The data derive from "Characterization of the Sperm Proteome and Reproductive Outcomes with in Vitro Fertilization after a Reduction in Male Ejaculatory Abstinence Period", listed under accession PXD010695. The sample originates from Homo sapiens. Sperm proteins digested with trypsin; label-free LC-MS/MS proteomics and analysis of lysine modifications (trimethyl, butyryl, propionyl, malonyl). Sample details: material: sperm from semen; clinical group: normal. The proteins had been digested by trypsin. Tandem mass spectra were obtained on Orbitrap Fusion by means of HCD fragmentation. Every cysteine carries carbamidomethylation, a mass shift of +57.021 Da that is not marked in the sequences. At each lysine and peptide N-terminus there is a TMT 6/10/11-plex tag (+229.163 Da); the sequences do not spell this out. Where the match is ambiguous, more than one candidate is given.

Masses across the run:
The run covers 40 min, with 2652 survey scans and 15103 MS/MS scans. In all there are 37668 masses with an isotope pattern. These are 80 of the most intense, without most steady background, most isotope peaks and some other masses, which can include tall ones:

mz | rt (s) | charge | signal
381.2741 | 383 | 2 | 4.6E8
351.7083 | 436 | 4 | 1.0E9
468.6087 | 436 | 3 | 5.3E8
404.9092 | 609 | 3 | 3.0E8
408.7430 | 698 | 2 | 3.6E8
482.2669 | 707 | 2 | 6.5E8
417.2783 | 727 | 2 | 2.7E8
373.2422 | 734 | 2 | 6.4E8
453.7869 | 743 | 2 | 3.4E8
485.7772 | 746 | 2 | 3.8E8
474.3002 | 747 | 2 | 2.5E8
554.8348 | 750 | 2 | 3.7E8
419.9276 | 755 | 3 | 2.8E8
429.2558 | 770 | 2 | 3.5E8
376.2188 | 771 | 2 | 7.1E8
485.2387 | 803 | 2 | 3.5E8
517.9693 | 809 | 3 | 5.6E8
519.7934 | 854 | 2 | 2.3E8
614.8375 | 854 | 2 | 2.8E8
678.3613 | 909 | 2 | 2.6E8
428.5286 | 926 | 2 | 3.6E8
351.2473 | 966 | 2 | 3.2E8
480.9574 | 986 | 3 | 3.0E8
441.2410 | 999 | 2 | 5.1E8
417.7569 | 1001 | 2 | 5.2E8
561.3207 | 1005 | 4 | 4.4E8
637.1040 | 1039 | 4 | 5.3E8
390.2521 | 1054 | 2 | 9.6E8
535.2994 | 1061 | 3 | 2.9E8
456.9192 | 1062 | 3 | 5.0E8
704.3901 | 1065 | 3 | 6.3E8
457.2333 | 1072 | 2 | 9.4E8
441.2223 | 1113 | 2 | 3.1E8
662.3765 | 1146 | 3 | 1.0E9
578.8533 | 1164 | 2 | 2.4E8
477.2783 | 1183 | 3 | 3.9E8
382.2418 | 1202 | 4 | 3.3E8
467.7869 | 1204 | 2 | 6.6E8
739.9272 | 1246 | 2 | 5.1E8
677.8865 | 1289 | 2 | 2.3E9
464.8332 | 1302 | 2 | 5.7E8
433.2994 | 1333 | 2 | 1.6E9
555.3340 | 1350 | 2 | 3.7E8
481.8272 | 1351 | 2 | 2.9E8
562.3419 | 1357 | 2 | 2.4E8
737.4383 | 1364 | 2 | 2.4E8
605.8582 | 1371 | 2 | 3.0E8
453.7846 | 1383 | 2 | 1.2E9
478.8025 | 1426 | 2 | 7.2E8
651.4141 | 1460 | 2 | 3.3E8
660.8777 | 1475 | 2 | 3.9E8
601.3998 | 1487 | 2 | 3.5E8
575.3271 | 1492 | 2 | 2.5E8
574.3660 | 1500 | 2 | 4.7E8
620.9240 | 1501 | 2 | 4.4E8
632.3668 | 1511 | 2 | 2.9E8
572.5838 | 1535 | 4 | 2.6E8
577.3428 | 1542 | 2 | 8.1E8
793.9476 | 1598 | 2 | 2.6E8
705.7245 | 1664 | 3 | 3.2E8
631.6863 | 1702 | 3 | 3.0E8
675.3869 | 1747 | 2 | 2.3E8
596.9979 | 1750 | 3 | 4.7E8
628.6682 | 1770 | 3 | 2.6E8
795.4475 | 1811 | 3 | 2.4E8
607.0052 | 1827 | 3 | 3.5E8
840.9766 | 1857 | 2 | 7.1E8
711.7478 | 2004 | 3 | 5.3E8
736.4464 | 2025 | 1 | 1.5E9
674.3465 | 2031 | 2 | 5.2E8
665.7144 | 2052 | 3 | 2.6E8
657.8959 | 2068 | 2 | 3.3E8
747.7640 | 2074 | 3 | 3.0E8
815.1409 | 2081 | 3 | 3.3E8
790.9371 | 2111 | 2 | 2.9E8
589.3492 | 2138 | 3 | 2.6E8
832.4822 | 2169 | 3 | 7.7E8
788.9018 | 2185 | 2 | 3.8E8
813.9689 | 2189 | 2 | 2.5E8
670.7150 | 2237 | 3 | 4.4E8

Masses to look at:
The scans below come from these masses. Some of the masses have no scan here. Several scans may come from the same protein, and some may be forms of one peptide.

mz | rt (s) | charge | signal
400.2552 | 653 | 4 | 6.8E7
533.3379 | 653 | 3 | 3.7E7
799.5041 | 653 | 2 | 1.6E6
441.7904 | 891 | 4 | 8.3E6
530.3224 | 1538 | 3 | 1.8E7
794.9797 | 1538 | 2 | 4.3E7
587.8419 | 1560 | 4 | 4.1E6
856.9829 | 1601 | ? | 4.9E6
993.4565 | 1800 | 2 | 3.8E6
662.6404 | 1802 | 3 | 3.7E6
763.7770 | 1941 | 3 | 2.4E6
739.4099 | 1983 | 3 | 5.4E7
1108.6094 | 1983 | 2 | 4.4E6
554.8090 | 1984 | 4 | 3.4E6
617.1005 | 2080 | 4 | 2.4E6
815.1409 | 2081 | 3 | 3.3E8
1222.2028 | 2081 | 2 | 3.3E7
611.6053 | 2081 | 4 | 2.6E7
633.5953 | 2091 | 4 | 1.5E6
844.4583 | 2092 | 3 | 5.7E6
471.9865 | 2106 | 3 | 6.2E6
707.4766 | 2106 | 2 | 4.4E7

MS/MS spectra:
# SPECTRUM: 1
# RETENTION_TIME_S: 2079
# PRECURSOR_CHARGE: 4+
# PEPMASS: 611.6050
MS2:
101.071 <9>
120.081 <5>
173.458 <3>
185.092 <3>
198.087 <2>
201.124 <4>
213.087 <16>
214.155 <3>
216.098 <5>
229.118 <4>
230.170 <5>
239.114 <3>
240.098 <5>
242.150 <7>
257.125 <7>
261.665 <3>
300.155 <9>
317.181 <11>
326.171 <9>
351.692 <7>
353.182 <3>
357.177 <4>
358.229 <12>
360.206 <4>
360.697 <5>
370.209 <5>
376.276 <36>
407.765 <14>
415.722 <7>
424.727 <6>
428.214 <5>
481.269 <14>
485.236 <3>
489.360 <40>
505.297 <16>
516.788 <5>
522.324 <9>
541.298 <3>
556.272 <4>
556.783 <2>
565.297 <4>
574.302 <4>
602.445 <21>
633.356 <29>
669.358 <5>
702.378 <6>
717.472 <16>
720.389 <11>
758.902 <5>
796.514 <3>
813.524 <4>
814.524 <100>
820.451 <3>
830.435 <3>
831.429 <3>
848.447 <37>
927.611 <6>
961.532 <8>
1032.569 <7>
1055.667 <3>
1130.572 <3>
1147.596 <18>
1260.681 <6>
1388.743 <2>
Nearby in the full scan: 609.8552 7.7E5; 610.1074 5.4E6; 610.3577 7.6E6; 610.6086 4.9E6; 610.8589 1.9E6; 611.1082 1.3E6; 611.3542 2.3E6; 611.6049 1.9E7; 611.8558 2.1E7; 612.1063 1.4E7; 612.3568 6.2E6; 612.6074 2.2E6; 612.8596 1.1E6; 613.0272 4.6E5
Likeliest peptide: QFQSQLADLQQLPDILK, 99%
Marked peaks: y1 at 376.276, y2 at 489.360, y3 at 602.445, y4 at 717.472, y5 at 814.524, y5 2+ at 407.765, y6 at 927.611, y7 at 1055.667, b1 at 358.229, b2 at 505.297, b3 at 633.356, b4 at 720.389, b5 at 848.447, b6 at 961.532, b7 at 1032.569, b8 at 1147.596, b9 at 1260.681, b10 at 1388.743, y5-H2O at 796.514, b4-H2O at 702.378, b5-H2O at 830.435, b5-NH3 at 831.429, b8-NH3 at 1130.572, a5 at 820.451, internal PD-CO at 185.092, internal QS-H2O at 198.087, internal DL-CO at 201.124, internal PD at 213.087, internal QL-CO at 214.155, internal QS at 216.098, internal DL at 229.118, internal QL at 242.150, internal QQ at 257.125, internal LAD at 300.155, internal LPD at 326.171, internal DLQ at 357.177, internal LQQ at 370.209, internal QLAD at 428.214, internal DLQQ at 485.236, Q immonium at 101.071, F immonium at 120.081, tag ion at 230.170

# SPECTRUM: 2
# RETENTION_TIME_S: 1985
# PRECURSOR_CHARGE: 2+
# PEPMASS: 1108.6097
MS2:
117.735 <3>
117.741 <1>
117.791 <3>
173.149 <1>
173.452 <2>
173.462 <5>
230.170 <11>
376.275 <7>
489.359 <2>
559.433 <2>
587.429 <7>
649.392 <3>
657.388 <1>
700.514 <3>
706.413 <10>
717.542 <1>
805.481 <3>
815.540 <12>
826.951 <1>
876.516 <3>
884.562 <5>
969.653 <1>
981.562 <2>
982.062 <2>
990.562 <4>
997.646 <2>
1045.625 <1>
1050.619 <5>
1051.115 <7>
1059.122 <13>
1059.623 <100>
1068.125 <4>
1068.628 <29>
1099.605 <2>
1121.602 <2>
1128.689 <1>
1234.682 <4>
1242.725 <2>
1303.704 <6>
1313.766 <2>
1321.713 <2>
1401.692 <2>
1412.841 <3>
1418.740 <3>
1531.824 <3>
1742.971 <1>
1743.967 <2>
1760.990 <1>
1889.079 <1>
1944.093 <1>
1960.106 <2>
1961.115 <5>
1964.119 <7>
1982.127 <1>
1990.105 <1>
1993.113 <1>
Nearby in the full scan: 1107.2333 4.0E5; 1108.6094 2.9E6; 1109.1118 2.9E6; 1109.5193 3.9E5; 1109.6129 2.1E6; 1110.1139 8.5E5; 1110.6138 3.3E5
Likeliest peptide: KIDS[Phospho]LMNAVGCLK, 99%
Marked peaks: y1 at 376.275, y2 at 489.359, y3 at 649.392, y4 at 706.413, y5 at 805.481, y6 at 876.516, y7 at 990.562, y8 at 1121.602, y9 at 1234.682, y10 at 1401.692, b1 at 587.429, b2 at 700.514, b3 at 815.540, y10-H3PO4 at 1303.704, y11-H3PO4 at 1418.740, y12-H3PO4 at 1531.824, b4-H3PO4 at 884.562, b5-H3PO4 at 997.646, b6-H3PO4 at 1128.689, b7-H3PO4 at 1242.725, b8-H3PO4 at 1313.766, b8-H3PO4 2+ at 657.388, b9-H3PO4 at 1412.841, b12-H3PO4 at 1742.971, a1 at 559.433, prec-H3PO4 2+ at 1059.623, prec-H2O 2+ at 1099.605, tag ion at 230.170, b12-H3PO4 iso1 at 1743.967

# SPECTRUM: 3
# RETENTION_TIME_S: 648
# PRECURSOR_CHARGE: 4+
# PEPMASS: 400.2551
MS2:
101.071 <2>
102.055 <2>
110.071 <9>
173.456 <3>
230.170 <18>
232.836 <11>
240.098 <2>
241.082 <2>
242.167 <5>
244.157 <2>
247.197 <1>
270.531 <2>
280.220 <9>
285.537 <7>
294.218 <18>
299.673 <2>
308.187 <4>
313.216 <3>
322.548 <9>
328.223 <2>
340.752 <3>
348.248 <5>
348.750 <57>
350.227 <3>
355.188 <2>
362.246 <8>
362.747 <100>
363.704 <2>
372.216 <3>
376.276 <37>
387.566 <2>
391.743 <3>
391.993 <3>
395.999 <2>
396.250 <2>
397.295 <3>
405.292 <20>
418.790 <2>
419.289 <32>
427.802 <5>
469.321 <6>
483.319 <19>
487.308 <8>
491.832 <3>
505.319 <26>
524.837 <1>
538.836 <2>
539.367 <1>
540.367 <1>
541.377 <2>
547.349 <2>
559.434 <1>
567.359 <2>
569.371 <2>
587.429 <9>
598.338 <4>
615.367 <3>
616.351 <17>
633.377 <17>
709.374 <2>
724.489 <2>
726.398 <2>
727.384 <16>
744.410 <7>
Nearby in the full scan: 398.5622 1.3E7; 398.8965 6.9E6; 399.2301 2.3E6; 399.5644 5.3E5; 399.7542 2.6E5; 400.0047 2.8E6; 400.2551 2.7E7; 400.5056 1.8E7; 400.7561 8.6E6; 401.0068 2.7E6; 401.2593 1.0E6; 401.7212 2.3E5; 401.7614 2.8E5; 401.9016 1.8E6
Likeliest peptide: KHLQQEK, 99%
Marked peaks: y1 at 376.276, y2 at 505.319, y3 at 633.377, b1 at 587.429, b1 2+ at 294.218, b2 at 724.489, b2 2+ at 362.747, b2 3+ at 242.167, b3 2+ at 419.289, b4 2+ at 483.319, b4 3+ at 322.548, b5 2+ at 547.349, y2-H2O at 487.308, y2-H2O 2+ at 244.157, y3-H2O at 615.367, y3-NH3 at 616.351, y3-H2O 2+ at 308.187, y4-NH3 at 744.410, y4-H2O 2+ at 372.216, b5-NH3 2+ at 538.836, a1 at 559.434, prec-NH3 4+ at 395.999, Q immonium at 101.071, E immonium at 102.055, H immonium at 110.071, tag ion at 230.170, prec-NH3 4+ iso1 at 396.250

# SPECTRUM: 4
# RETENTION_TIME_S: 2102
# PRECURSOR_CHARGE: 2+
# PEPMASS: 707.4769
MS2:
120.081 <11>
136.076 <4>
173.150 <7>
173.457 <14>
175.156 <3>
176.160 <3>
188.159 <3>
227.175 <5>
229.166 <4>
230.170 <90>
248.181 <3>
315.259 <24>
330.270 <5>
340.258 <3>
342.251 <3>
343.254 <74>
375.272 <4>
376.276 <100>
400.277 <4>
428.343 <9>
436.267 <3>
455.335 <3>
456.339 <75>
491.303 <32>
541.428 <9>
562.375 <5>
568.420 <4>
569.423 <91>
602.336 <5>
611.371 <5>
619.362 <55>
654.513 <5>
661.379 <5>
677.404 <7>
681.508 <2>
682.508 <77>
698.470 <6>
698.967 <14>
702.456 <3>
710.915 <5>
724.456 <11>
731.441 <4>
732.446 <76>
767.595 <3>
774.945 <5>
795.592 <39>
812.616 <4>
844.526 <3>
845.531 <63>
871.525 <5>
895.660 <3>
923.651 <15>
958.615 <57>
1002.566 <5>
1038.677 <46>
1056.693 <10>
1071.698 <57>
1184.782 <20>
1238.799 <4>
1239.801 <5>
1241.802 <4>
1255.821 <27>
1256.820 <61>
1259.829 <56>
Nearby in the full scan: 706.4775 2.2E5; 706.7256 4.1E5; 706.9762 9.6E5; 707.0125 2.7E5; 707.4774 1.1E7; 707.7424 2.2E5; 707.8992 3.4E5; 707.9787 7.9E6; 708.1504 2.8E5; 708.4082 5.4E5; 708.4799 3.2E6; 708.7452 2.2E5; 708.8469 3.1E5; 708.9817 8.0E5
Likeliest peptide: LLLLLQDK, 99%
Marked peaks: y1 at 376.276, y2 at 491.303, y3 at 619.362, y4 at 732.446, y5 at 845.531, y6 at 958.615, y7 at 1071.698, b1 at 343.254, b2 at 456.339, b3 at 569.423, b4 at 682.508, b5 at 795.592, b6 at 923.651, b7 at 1038.677, y3-NH3 at 602.336, a1 at 315.259, a2 at 428.343, a3 at 541.428, a4 at 654.513, a5 at 767.595, a6 at 895.660, prec-H2O 2+ at 698.470, prec-NH3 2+ at 698.967, internal LL at 227.175, internal LLL at 340.258, tag ion at 230.170

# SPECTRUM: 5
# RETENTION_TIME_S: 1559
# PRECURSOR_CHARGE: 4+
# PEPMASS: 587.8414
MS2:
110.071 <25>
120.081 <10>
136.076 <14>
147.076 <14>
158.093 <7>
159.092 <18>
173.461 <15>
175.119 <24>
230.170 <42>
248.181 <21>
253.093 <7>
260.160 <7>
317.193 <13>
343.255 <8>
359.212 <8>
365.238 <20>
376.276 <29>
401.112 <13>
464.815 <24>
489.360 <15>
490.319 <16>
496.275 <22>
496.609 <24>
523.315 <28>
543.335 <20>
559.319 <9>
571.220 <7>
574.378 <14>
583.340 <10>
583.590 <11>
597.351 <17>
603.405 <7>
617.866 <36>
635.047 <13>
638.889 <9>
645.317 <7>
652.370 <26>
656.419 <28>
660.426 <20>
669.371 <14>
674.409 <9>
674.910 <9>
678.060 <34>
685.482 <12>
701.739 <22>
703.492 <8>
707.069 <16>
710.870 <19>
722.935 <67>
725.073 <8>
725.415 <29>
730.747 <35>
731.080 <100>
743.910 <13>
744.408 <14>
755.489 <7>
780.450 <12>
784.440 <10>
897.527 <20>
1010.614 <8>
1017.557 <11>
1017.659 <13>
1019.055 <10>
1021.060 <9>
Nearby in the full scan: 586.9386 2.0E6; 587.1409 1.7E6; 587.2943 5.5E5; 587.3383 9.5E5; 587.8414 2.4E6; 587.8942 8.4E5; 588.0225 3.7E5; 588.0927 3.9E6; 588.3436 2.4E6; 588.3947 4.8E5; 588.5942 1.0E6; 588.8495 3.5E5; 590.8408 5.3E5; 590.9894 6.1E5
Likeliest peptide: ILKDEMN[Deamidated]KEIEAAR, 98%
Marked peaks: y1 at 175.119, y3 at 317.193, y5 at 559.319, y7 2+ at 523.315, y10 2+ at 710.870, y13 3+ at 669.371, b1 at 343.255, b4 2+ at 464.815, b7 2+ at 652.370, b9 3+ at 597.351, b10 3+ at 635.047, b11 3+ at 678.060, b12 3+ at 701.739, b13 3+ at 725.415, y1-NH3 at 158.093, prec-H2O 4+ at 583.340, prec-NH3 4+ at 583.590, tag ion at 230.170

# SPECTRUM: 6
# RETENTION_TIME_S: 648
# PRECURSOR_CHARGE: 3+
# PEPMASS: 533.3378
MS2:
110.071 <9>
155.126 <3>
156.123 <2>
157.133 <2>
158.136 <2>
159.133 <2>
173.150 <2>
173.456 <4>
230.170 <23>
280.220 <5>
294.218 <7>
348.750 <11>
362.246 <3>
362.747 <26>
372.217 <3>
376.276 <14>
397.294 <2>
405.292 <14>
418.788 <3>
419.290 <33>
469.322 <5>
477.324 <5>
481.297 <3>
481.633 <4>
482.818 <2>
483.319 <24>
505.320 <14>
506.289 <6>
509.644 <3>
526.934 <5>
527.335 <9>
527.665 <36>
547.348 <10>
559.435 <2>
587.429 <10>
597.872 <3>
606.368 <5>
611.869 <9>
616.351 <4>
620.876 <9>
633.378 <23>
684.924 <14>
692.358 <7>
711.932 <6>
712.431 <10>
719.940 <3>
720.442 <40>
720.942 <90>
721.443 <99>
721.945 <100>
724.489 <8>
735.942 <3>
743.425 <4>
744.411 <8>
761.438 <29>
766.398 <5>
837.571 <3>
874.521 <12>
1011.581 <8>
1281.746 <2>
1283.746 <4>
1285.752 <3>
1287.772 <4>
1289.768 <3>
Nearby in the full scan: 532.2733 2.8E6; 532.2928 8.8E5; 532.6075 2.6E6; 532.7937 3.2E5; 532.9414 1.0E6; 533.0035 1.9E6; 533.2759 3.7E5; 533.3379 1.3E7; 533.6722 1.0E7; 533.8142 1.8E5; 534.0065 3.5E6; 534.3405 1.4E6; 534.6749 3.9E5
The same neutral mass as scan 3, in a different charge state and at about the same time. Shared peaks include that scan's b2, b2 2+, b3 2+, b4 2+, b5 2+, y1, y2 and y3.
Likeliest peptide: KHLQQEK, 99%
Marked peaks: y1 at 376.276, y2 at 505.320, y3 at 633.378, y4 at 761.438, y5 at 874.521, y6 at 1011.581, y6 2+ at 506.289, b1 at 587.429, b1 2+ at 294.218, b2 at 724.489, b2 2+ at 362.747, b3 at 837.571, b3 2+ at 419.290, b4 2+ at 483.319, b5 2+ at 547.348, b6 2+ at 611.869, y3-NH3 at 616.351, y4-H2O at 743.425, y4-NH3 at 744.411, y4-H2O 2+ at 372.217, a1 at 559.435, prec-H2O 3+ at 527.335, prec-NH3 3+ at 527.665, H immonium at 110.071, tag ion at 230.170

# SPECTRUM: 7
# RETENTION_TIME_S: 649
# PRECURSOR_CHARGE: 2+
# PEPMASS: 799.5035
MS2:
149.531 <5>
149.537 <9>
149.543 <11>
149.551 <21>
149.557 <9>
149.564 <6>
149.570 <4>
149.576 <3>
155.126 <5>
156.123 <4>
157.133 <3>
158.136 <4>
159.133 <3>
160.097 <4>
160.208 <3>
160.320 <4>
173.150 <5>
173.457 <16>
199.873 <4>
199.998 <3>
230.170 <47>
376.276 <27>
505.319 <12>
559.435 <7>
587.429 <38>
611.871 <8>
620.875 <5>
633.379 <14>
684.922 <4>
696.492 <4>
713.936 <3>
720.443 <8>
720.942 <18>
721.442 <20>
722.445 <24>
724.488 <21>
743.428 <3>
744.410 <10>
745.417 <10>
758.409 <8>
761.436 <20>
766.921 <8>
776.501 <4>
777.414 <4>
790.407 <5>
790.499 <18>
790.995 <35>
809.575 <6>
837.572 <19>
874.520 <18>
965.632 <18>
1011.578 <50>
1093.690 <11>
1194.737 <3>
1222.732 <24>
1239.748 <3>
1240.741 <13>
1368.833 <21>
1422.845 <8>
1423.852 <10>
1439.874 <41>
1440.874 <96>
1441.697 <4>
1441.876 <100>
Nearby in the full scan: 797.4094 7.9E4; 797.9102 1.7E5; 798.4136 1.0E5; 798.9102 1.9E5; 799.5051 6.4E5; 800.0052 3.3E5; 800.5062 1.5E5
Same neutral mass as scan 6, at another charge and at about the same time. Shared peaks include that scan's b3, b6 2+, y1, y2, y3, y4, y5 and y6.
Likeliest peptide: KHLQQEK, 99%
Marked peaks: y1 at 376.276, y2 at 505.319, y3 at 633.379, y4 at 761.436, y5 at 874.520, y6 at 1011.578, b1 at 587.429, b2 at 724.488, b3 at 837.572, b4 at 965.632, b5 at 1093.690, b6 at 1222.732, b6 2+ at 611.871, y4-H2O at 743.428, y4-NH3 at 744.410, a1 at 559.435, a2 at 696.492, a3 at 809.575, a6 at 1194.737, prec-H2O 2+ at 790.499, prec-NH3 2+ at 790.995, tag ion at 230.170

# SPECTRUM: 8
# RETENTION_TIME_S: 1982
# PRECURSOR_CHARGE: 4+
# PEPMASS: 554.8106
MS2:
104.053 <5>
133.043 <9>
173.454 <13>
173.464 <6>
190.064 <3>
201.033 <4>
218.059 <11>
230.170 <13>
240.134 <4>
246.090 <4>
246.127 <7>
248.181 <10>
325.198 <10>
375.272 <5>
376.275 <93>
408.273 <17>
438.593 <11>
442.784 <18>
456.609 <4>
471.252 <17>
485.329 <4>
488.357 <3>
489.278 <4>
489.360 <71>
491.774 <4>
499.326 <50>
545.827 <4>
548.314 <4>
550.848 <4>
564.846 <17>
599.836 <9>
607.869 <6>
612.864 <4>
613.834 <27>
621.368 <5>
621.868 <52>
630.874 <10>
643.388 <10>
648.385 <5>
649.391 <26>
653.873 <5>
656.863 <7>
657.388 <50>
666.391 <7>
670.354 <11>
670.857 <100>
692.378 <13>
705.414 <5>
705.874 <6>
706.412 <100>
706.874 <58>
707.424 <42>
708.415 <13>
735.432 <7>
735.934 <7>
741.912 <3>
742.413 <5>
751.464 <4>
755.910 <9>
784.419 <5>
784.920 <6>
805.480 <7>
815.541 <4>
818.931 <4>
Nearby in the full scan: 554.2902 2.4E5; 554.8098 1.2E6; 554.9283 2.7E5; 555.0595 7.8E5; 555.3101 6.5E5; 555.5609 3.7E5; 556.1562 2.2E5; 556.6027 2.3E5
Same neutral mass as scan 2, at another charge and at about the same time. Recurring here: that scan's b3, y1, y2, y3, y4 and y5.
Likeliest peptide: KIDS[Phospho]LMNAVGCLK, 99%
Marked peaks: y1 at 376.275, y2 at 489.360, y3 at 649.391, y3 2+ at 325.198, y4 at 706.412, y5 at 805.480, b3 at 815.541, b3 2+ at 408.273, b4 2+ at 491.774, b5 2+ at 548.314, b6 2+ at 613.834, b7 2+ at 670.857, b9 2+ at 755.910, b10 2+ at 784.419, b4-H3PO4 2+ at 442.784, b5-H3PO4 2+ at 499.326, b6-H3PO4 2+ at 564.846, b7-H3PO4 2+ at 621.868, b8-H3PO4 2+ at 657.388, b10-H3PO4 2+ at 735.432, internal GC-CO at 190.064, internal GC at 218.059, internal MN at 246.090, M immonium at 104.053, C(cam) immonium at 133.043, tag ion at 230.170, b10-H3PO4 2+ iso1 at 735.934, b10 2+ iso1 at 784.920

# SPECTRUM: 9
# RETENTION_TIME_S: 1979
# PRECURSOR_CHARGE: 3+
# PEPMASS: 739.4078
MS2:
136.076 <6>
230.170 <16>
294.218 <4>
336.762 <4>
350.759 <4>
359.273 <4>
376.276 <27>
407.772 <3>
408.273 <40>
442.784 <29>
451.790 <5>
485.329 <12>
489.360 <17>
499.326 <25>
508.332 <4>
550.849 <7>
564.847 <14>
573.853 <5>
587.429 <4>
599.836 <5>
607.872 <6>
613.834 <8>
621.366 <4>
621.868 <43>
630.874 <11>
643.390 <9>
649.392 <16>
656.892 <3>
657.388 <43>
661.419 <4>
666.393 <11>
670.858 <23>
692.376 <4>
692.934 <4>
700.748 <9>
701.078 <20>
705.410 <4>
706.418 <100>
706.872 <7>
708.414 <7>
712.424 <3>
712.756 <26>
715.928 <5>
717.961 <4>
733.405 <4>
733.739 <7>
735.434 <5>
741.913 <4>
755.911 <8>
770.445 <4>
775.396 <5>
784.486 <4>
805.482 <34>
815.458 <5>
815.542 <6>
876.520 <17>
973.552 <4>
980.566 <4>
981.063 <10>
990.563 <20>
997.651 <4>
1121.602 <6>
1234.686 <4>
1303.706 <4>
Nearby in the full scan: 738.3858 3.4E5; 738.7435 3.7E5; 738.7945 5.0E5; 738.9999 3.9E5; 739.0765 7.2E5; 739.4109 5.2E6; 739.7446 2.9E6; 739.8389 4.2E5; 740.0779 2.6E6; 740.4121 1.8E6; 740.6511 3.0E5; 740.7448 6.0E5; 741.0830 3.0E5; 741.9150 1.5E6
Same neutral mass as scan 2, at another charge and at about the same time. Shared peaks include scan 2's y2, y3, y4, y5, y6, y7, y8 and y9.
Likeliest peptide: KIDS[Phospho]LMNAVGCLK, 99%
Marked peaks: y1 at 376.276, y2 at 489.360, y3 at 649.392, y4 at 706.418, y5 at 805.482, y6 at 876.520, y7 at 990.563, y8 at 1121.602, y9 at 1234.686, b1 at 587.429, b1 2+ at 294.218, b2 2+ at 350.759, b3 at 815.542, b3 2+ at 408.273, b6 2+ at 613.834, b7 2+ at 670.858, b9 2+ at 755.911, y10-H3PO4 at 1303.706, b4-H3PO4 2+ at 442.784, b5-H3PO4 at 997.651, b5-H3PO4 2+ at 499.326, b6-H3PO4 2+ at 564.847, b7-H3PO4 2+ at 621.868, b8-H3PO4 2+ at 657.388, b10-H3PO4 2+ at 735.434, prec-H2O 3+ at 733.405, prec-NH3 3+ at 733.739, tag ion at 230.170

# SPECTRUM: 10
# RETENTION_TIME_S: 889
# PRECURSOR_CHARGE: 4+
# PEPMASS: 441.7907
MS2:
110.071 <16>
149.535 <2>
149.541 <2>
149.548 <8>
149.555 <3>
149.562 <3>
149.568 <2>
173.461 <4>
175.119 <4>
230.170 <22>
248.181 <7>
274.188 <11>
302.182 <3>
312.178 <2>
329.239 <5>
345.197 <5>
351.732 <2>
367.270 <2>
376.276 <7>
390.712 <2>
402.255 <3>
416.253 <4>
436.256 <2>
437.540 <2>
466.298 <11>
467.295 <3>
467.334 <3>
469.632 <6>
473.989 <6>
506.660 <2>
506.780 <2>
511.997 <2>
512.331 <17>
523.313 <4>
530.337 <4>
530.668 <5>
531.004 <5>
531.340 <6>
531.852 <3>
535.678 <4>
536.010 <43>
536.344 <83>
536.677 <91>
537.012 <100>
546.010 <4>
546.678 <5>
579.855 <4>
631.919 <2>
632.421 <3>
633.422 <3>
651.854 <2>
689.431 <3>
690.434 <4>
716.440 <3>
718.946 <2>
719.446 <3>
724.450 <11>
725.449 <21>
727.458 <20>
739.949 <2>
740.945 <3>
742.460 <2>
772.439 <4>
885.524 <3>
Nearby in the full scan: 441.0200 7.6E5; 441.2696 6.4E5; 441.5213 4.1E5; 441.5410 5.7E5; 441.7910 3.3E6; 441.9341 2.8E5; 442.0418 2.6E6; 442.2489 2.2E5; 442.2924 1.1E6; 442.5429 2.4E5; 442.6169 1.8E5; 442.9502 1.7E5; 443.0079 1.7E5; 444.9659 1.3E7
Likeliest peptide: DKESLKK, 90%
Marked peaks: y1 at 376.276, y2 2+ at 367.270, y4 2+ at 467.334, y5 2+ at 531.852, y6 3+ at 473.989, b1 at 345.197, b2 2+ at 351.732, b3 2+ at 416.253, prec-NH3 4+ at 437.540, tag ion at 230.170

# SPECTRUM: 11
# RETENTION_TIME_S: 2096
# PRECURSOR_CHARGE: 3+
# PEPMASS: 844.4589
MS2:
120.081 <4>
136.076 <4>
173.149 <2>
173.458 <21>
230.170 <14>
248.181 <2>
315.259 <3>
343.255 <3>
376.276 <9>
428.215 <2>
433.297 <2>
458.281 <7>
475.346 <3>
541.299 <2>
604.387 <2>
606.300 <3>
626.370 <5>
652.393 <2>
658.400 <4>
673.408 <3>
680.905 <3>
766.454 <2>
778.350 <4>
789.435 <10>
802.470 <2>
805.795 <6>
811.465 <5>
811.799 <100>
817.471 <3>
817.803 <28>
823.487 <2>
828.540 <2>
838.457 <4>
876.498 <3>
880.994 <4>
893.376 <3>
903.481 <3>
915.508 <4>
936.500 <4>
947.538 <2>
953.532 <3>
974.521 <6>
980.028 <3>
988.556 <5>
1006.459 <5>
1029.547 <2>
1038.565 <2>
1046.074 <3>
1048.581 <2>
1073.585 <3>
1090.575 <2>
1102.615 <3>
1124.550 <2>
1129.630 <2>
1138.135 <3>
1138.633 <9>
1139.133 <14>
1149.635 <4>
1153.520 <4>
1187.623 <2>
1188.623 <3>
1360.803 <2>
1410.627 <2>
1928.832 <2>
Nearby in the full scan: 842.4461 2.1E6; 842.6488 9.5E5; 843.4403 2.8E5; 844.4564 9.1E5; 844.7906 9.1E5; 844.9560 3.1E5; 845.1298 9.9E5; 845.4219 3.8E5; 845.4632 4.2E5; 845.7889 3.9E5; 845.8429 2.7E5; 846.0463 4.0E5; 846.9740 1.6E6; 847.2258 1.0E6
Likeliest peptide: IDSLMNAVGCLKS[Phospho]EVK, 99%
Marked peaks: y1 at 376.276, y2 at 475.346, y3 at 604.387, b1 at 343.255, b2 at 458.281, b4 at 658.400, b5 at 789.435, b6 at 903.481, b7 at 974.521, b8 at 1073.585, b12 2+ at 880.994, y4-H3PO4 at 673.408, y7-H3PO4 2+ at 652.393, y8-H3PO4 at 1360.803, y8-H3PO4 2+ at 680.905, y14-H3PO4 2+ at 988.556, y15-H3PO4 2+ at 1046.074, b13-H3PO4 2+ at 915.508, b14-H3PO4 2+ at 980.028, a1 at 315.259, prec-H3PO4 3+ at 811.799, prec-H2O 3+ at 838.457, tag ion at 230.170

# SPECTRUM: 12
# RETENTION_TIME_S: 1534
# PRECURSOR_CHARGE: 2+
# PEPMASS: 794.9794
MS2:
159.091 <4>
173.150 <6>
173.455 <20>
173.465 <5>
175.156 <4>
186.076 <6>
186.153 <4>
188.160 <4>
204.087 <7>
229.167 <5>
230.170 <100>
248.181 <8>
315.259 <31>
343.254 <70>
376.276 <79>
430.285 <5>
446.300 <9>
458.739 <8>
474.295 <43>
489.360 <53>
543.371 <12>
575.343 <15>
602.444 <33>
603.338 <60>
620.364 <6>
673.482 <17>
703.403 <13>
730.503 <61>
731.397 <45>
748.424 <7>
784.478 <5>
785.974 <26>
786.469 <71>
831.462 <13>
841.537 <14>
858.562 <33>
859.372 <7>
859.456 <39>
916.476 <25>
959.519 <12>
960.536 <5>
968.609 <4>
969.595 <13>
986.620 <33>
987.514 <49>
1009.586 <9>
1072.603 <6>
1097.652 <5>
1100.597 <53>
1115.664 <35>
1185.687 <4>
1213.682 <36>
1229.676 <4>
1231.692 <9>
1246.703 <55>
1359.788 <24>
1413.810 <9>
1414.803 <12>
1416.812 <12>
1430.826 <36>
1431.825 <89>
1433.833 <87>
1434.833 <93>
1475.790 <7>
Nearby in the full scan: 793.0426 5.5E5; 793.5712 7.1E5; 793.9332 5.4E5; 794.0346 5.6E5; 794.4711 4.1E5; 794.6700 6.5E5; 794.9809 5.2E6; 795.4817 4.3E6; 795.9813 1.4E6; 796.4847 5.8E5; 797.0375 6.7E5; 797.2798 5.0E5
Likeliest peptide: LMEQQGALLK, 99%
Marked peaks: y1 at 376.276, y2 at 489.360, y3 at 602.444, y4 at 673.482, y5 at 730.503, y6 at 858.562, y7 at 986.620, y8 at 1115.664, y9 at 1246.703, b1 at 343.254, b2 at 474.295, b3 at 603.338, b4 at 731.397, b5 at 859.456, b6 at 916.476, b7 at 987.514, b8 at 1100.597, b9 at 1213.682, y6-NH3 at 841.537, y7-NH3 at 969.595, y8-H2O at 1097.652, y9-NH3 at 1229.676, a1 at 315.259, a2 at 446.300, a3 at 575.343, a4 at 703.403, a5 at 831.462, a7 at 959.519, a8 at 1072.603, a9 at 1185.687, prec-H2O 2+ at 785.974, prec-NH3 2+ at 786.469, tag ion at 230.170

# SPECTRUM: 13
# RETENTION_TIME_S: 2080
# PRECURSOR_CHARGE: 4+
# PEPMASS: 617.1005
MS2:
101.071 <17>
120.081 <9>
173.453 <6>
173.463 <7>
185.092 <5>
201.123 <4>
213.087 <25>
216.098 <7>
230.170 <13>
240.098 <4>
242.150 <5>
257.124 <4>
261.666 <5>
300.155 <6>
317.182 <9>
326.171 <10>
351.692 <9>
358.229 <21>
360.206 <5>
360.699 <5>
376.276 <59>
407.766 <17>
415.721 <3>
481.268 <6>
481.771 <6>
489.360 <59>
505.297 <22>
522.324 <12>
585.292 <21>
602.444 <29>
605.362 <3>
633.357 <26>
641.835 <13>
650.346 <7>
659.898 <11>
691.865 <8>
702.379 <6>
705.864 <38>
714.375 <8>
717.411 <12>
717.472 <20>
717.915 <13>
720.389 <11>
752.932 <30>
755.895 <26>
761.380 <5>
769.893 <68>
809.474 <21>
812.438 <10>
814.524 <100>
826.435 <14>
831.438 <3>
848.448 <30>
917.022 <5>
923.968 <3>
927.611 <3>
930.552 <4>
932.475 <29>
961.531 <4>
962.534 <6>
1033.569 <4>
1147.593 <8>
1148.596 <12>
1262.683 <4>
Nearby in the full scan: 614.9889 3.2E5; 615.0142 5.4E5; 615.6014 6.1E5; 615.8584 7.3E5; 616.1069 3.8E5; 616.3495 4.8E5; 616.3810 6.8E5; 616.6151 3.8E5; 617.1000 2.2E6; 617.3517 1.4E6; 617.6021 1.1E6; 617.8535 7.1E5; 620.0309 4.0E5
Likeliest peptide: none found

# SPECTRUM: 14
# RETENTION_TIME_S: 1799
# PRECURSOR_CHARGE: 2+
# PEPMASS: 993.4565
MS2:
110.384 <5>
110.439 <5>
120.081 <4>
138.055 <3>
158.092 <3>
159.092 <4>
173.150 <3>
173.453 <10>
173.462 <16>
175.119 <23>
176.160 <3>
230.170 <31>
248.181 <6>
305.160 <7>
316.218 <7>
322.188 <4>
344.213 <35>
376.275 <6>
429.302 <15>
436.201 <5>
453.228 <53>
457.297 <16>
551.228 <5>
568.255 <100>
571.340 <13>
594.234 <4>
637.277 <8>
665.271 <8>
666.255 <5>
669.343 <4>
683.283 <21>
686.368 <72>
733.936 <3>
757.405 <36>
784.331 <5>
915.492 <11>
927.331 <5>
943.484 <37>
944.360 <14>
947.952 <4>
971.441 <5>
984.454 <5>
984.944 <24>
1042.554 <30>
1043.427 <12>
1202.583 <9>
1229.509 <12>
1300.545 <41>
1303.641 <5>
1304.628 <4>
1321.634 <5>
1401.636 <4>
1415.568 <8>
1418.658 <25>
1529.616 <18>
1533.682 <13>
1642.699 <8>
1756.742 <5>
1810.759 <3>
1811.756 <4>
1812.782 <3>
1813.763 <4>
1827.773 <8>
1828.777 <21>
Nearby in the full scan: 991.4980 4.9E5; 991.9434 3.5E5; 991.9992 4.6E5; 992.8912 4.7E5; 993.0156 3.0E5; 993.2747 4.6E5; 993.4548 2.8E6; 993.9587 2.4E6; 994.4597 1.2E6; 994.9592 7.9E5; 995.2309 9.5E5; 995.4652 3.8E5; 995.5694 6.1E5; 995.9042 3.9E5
Likeliest peptide: NINDAWVCTN[Deamidated]DMFR, 99%
Marked peaks: y1 at 175.119, y2 at 322.188, y3 at 453.228, y4 at 568.255, y5 at 683.283, y6 at 784.331, y7 at 944.360, y8 at 1043.427, y9 at 1229.509, y10 at 1300.545, y11 at 1415.568, y12 at 1529.616, y13 at 1642.699, b1 at 344.213, b2 at 457.297, b3 at 571.340, b4 at 686.368, b5 at 757.405, b6 at 943.484, b7 at 1042.554, b8 at 1202.583, b9 at 1303.641, b10 at 1418.658, b11 at 1533.682, y1-NH3 at 158.092, y2-NH3 at 305.160, y3-NH3 at 436.201, y4-NH3 at 551.228, y5-H2O at 665.271, y5-NH3 at 666.255, y7-NH3 at 927.331, b4-NH3 at 669.343, b10-NH3 at 1401.636, a1 at 316.218, a2 at 429.302, a6 at 915.492, prec-H2O 2+ at 984.454, prec-NH3 2+ at 984.944, F immonium at 120.081, W immonium at 159.092, tag ion at 230.170

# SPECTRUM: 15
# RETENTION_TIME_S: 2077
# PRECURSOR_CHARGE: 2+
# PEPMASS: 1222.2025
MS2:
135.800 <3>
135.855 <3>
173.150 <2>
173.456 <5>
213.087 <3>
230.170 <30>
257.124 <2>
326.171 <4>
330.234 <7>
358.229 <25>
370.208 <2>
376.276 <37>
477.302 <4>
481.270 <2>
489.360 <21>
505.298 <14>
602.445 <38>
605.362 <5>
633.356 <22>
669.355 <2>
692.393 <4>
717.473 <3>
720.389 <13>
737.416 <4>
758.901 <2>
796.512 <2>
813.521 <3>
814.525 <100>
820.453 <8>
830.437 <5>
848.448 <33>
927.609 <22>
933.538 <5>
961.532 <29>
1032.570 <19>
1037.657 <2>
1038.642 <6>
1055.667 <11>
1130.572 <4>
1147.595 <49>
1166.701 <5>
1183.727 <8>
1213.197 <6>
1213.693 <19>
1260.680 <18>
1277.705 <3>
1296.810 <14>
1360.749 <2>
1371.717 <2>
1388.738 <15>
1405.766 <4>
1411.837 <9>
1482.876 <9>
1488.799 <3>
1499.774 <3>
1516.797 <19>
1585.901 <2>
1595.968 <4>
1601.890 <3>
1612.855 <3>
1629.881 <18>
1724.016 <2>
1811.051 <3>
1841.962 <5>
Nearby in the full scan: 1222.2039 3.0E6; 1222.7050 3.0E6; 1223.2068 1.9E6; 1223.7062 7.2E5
Same neutral mass as scan 1, at another charge and at about the same time. Shared peaks include scan 1's b10, y1, y2, y3, y4, y5, y6 and y7.
Likeliest peptide: QFQSQLADLQQLPDILK, 99%
Marked peaks: y1 at 376.276, y2 at 489.360, y3 at 602.445, y4 at 717.473, y5 at 814.525, y6 at 927.609, y7 at 1055.667, y8 at 1183.727, y9 at 1296.810, y10 at 1411.837, y11 at 1482.876, y12 at 1595.968, y13 at 1724.016, y14 at 1811.051, b1 at 358.229, b2 at 505.298, b3 at 633.356, b4 at 720.389, b5 at 848.448, b6 at 961.532, b7 at 1032.570, b8 at 1147.595, b9 at 1260.680, b10 at 1388.738, b11 at 1516.797, b12 at 1629.881, b14 at 1841.962, y5-H2O at 796.512, y7-H2O at 1037.657, y7-NH3 at 1038.642, y8-NH3 at 1166.701, b5-H2O at 830.437, b8-NH3 at 1130.572, b10-NH3 at 1371.717, b11-NH3 at 1499.774, b12-NH3 at 1612.855, a1 at 330.234, a2 at 477.302, a3 at 605.362, a4 at 692.393, a5 at 820.453, a6 at 933.538, a10 at 1360.749, a11 at 1488.799, a12 at 1601.890, prec-H2O 2+ at 1213.197, prec-NH3 2+ at 1213.693, internal PD at 213.087, internal QQ at 257.124, internal LPD at 326.171, internal LQQ at 370.208, tag ion at 230.170

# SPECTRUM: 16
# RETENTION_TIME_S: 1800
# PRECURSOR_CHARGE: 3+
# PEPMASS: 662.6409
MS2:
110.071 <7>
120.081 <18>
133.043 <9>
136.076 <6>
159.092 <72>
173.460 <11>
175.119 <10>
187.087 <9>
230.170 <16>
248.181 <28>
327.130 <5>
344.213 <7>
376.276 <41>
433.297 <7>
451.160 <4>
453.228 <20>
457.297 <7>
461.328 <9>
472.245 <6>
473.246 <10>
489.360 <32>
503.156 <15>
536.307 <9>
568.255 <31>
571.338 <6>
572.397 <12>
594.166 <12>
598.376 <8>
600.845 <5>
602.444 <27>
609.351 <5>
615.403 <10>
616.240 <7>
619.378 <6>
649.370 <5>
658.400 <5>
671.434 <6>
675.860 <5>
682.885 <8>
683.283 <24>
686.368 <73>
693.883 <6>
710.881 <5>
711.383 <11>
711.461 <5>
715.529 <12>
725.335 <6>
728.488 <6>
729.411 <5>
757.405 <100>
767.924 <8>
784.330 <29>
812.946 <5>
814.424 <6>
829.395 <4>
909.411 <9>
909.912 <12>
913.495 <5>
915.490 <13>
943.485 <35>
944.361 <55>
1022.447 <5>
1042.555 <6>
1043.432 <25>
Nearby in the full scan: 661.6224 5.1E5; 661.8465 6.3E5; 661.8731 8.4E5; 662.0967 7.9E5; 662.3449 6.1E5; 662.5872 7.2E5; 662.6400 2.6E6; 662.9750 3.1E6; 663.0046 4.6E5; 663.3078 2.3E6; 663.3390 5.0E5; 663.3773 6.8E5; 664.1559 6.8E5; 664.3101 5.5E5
Same neutral mass as scan 14, in a different charge state and at about the same time. The peaks in common include that scan's b7, y1, y3, y4, y5, y6, y7 and y8.
Likeliest peptide: NINDAWVCTN[Deamidated]DMFR, 99%
Marked peaks: y1 at 175.119, y3 at 453.228, y4 at 568.255, y5 at 683.283, y6 at 784.330, y7 at 944.361, y8 at 1043.432, b1 at 344.213, b2 at 457.297, b3 at 571.338, b4 at 686.368, b5 at 757.405, b6 at 943.485, b7 at 1042.555, a5 at 729.411, a6 at 915.490, F immonium at 120.081, C(cam) immonium at 133.043, W immonium at 159.092, tag ion at 230.170

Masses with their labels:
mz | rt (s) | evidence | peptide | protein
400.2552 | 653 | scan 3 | KHLQQEK | ODF2
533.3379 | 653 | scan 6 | KHLQQEK | ODF2
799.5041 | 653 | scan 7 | KHLQQEK | ODF2
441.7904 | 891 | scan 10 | DKESLKK | ODF2
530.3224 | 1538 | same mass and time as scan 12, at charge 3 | LMEQQGALLK | ODF2
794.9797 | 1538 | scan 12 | LMEQQGALLK | ODF2
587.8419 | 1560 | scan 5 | ILKDEMN[Deamidated]KEIEAAR | ODF2
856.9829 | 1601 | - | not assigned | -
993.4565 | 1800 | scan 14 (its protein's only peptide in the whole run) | NINDAWVCTN[Deamidated]DMFR | NUTF2 (rests on one peptide)
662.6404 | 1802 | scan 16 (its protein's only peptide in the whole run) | NINDAWVCTN[Deamidated]DMFR | NUTF2 (rests on one peptide)
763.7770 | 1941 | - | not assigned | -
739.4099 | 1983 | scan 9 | KIDS[Phospho]LMNAVGCLK | ODF2
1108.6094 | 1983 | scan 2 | KIDS[Phospho]LMNAVGCLK | ODF2
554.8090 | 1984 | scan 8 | KIDS[Phospho]LMNAVGCLK | ODF2
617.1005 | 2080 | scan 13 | not assigned | -
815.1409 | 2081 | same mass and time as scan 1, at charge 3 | QFQSQLADLQQLPDILK | ODF2
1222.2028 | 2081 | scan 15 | QFQSQLADLQQLPDILK | ODF2
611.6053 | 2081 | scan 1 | QFQSQLADLQQLPDILK | ODF2
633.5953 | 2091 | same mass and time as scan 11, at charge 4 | IDSLMNAVGCLKS[Phospho]EVK | ODF2
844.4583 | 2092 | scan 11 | IDSLMNAVGCLKS[Phospho]EVK | ODF2
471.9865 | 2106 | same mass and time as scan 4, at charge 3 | LLLLLQDK | ODF2
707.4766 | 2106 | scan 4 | LLLLLQDK | ODF2

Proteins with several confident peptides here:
- Scans 1, 2, 3, 4, 5, 6, 7, 8, 9, 10, 11, 12 and 15: 8 peptides of Outer dense fiber protein 2 (ODF2, Q5BJF6). These scans cover residues 126-142, 198-204, 286-295, 307-314, 398-404, 573-586 and 588-604 of its 829 residues.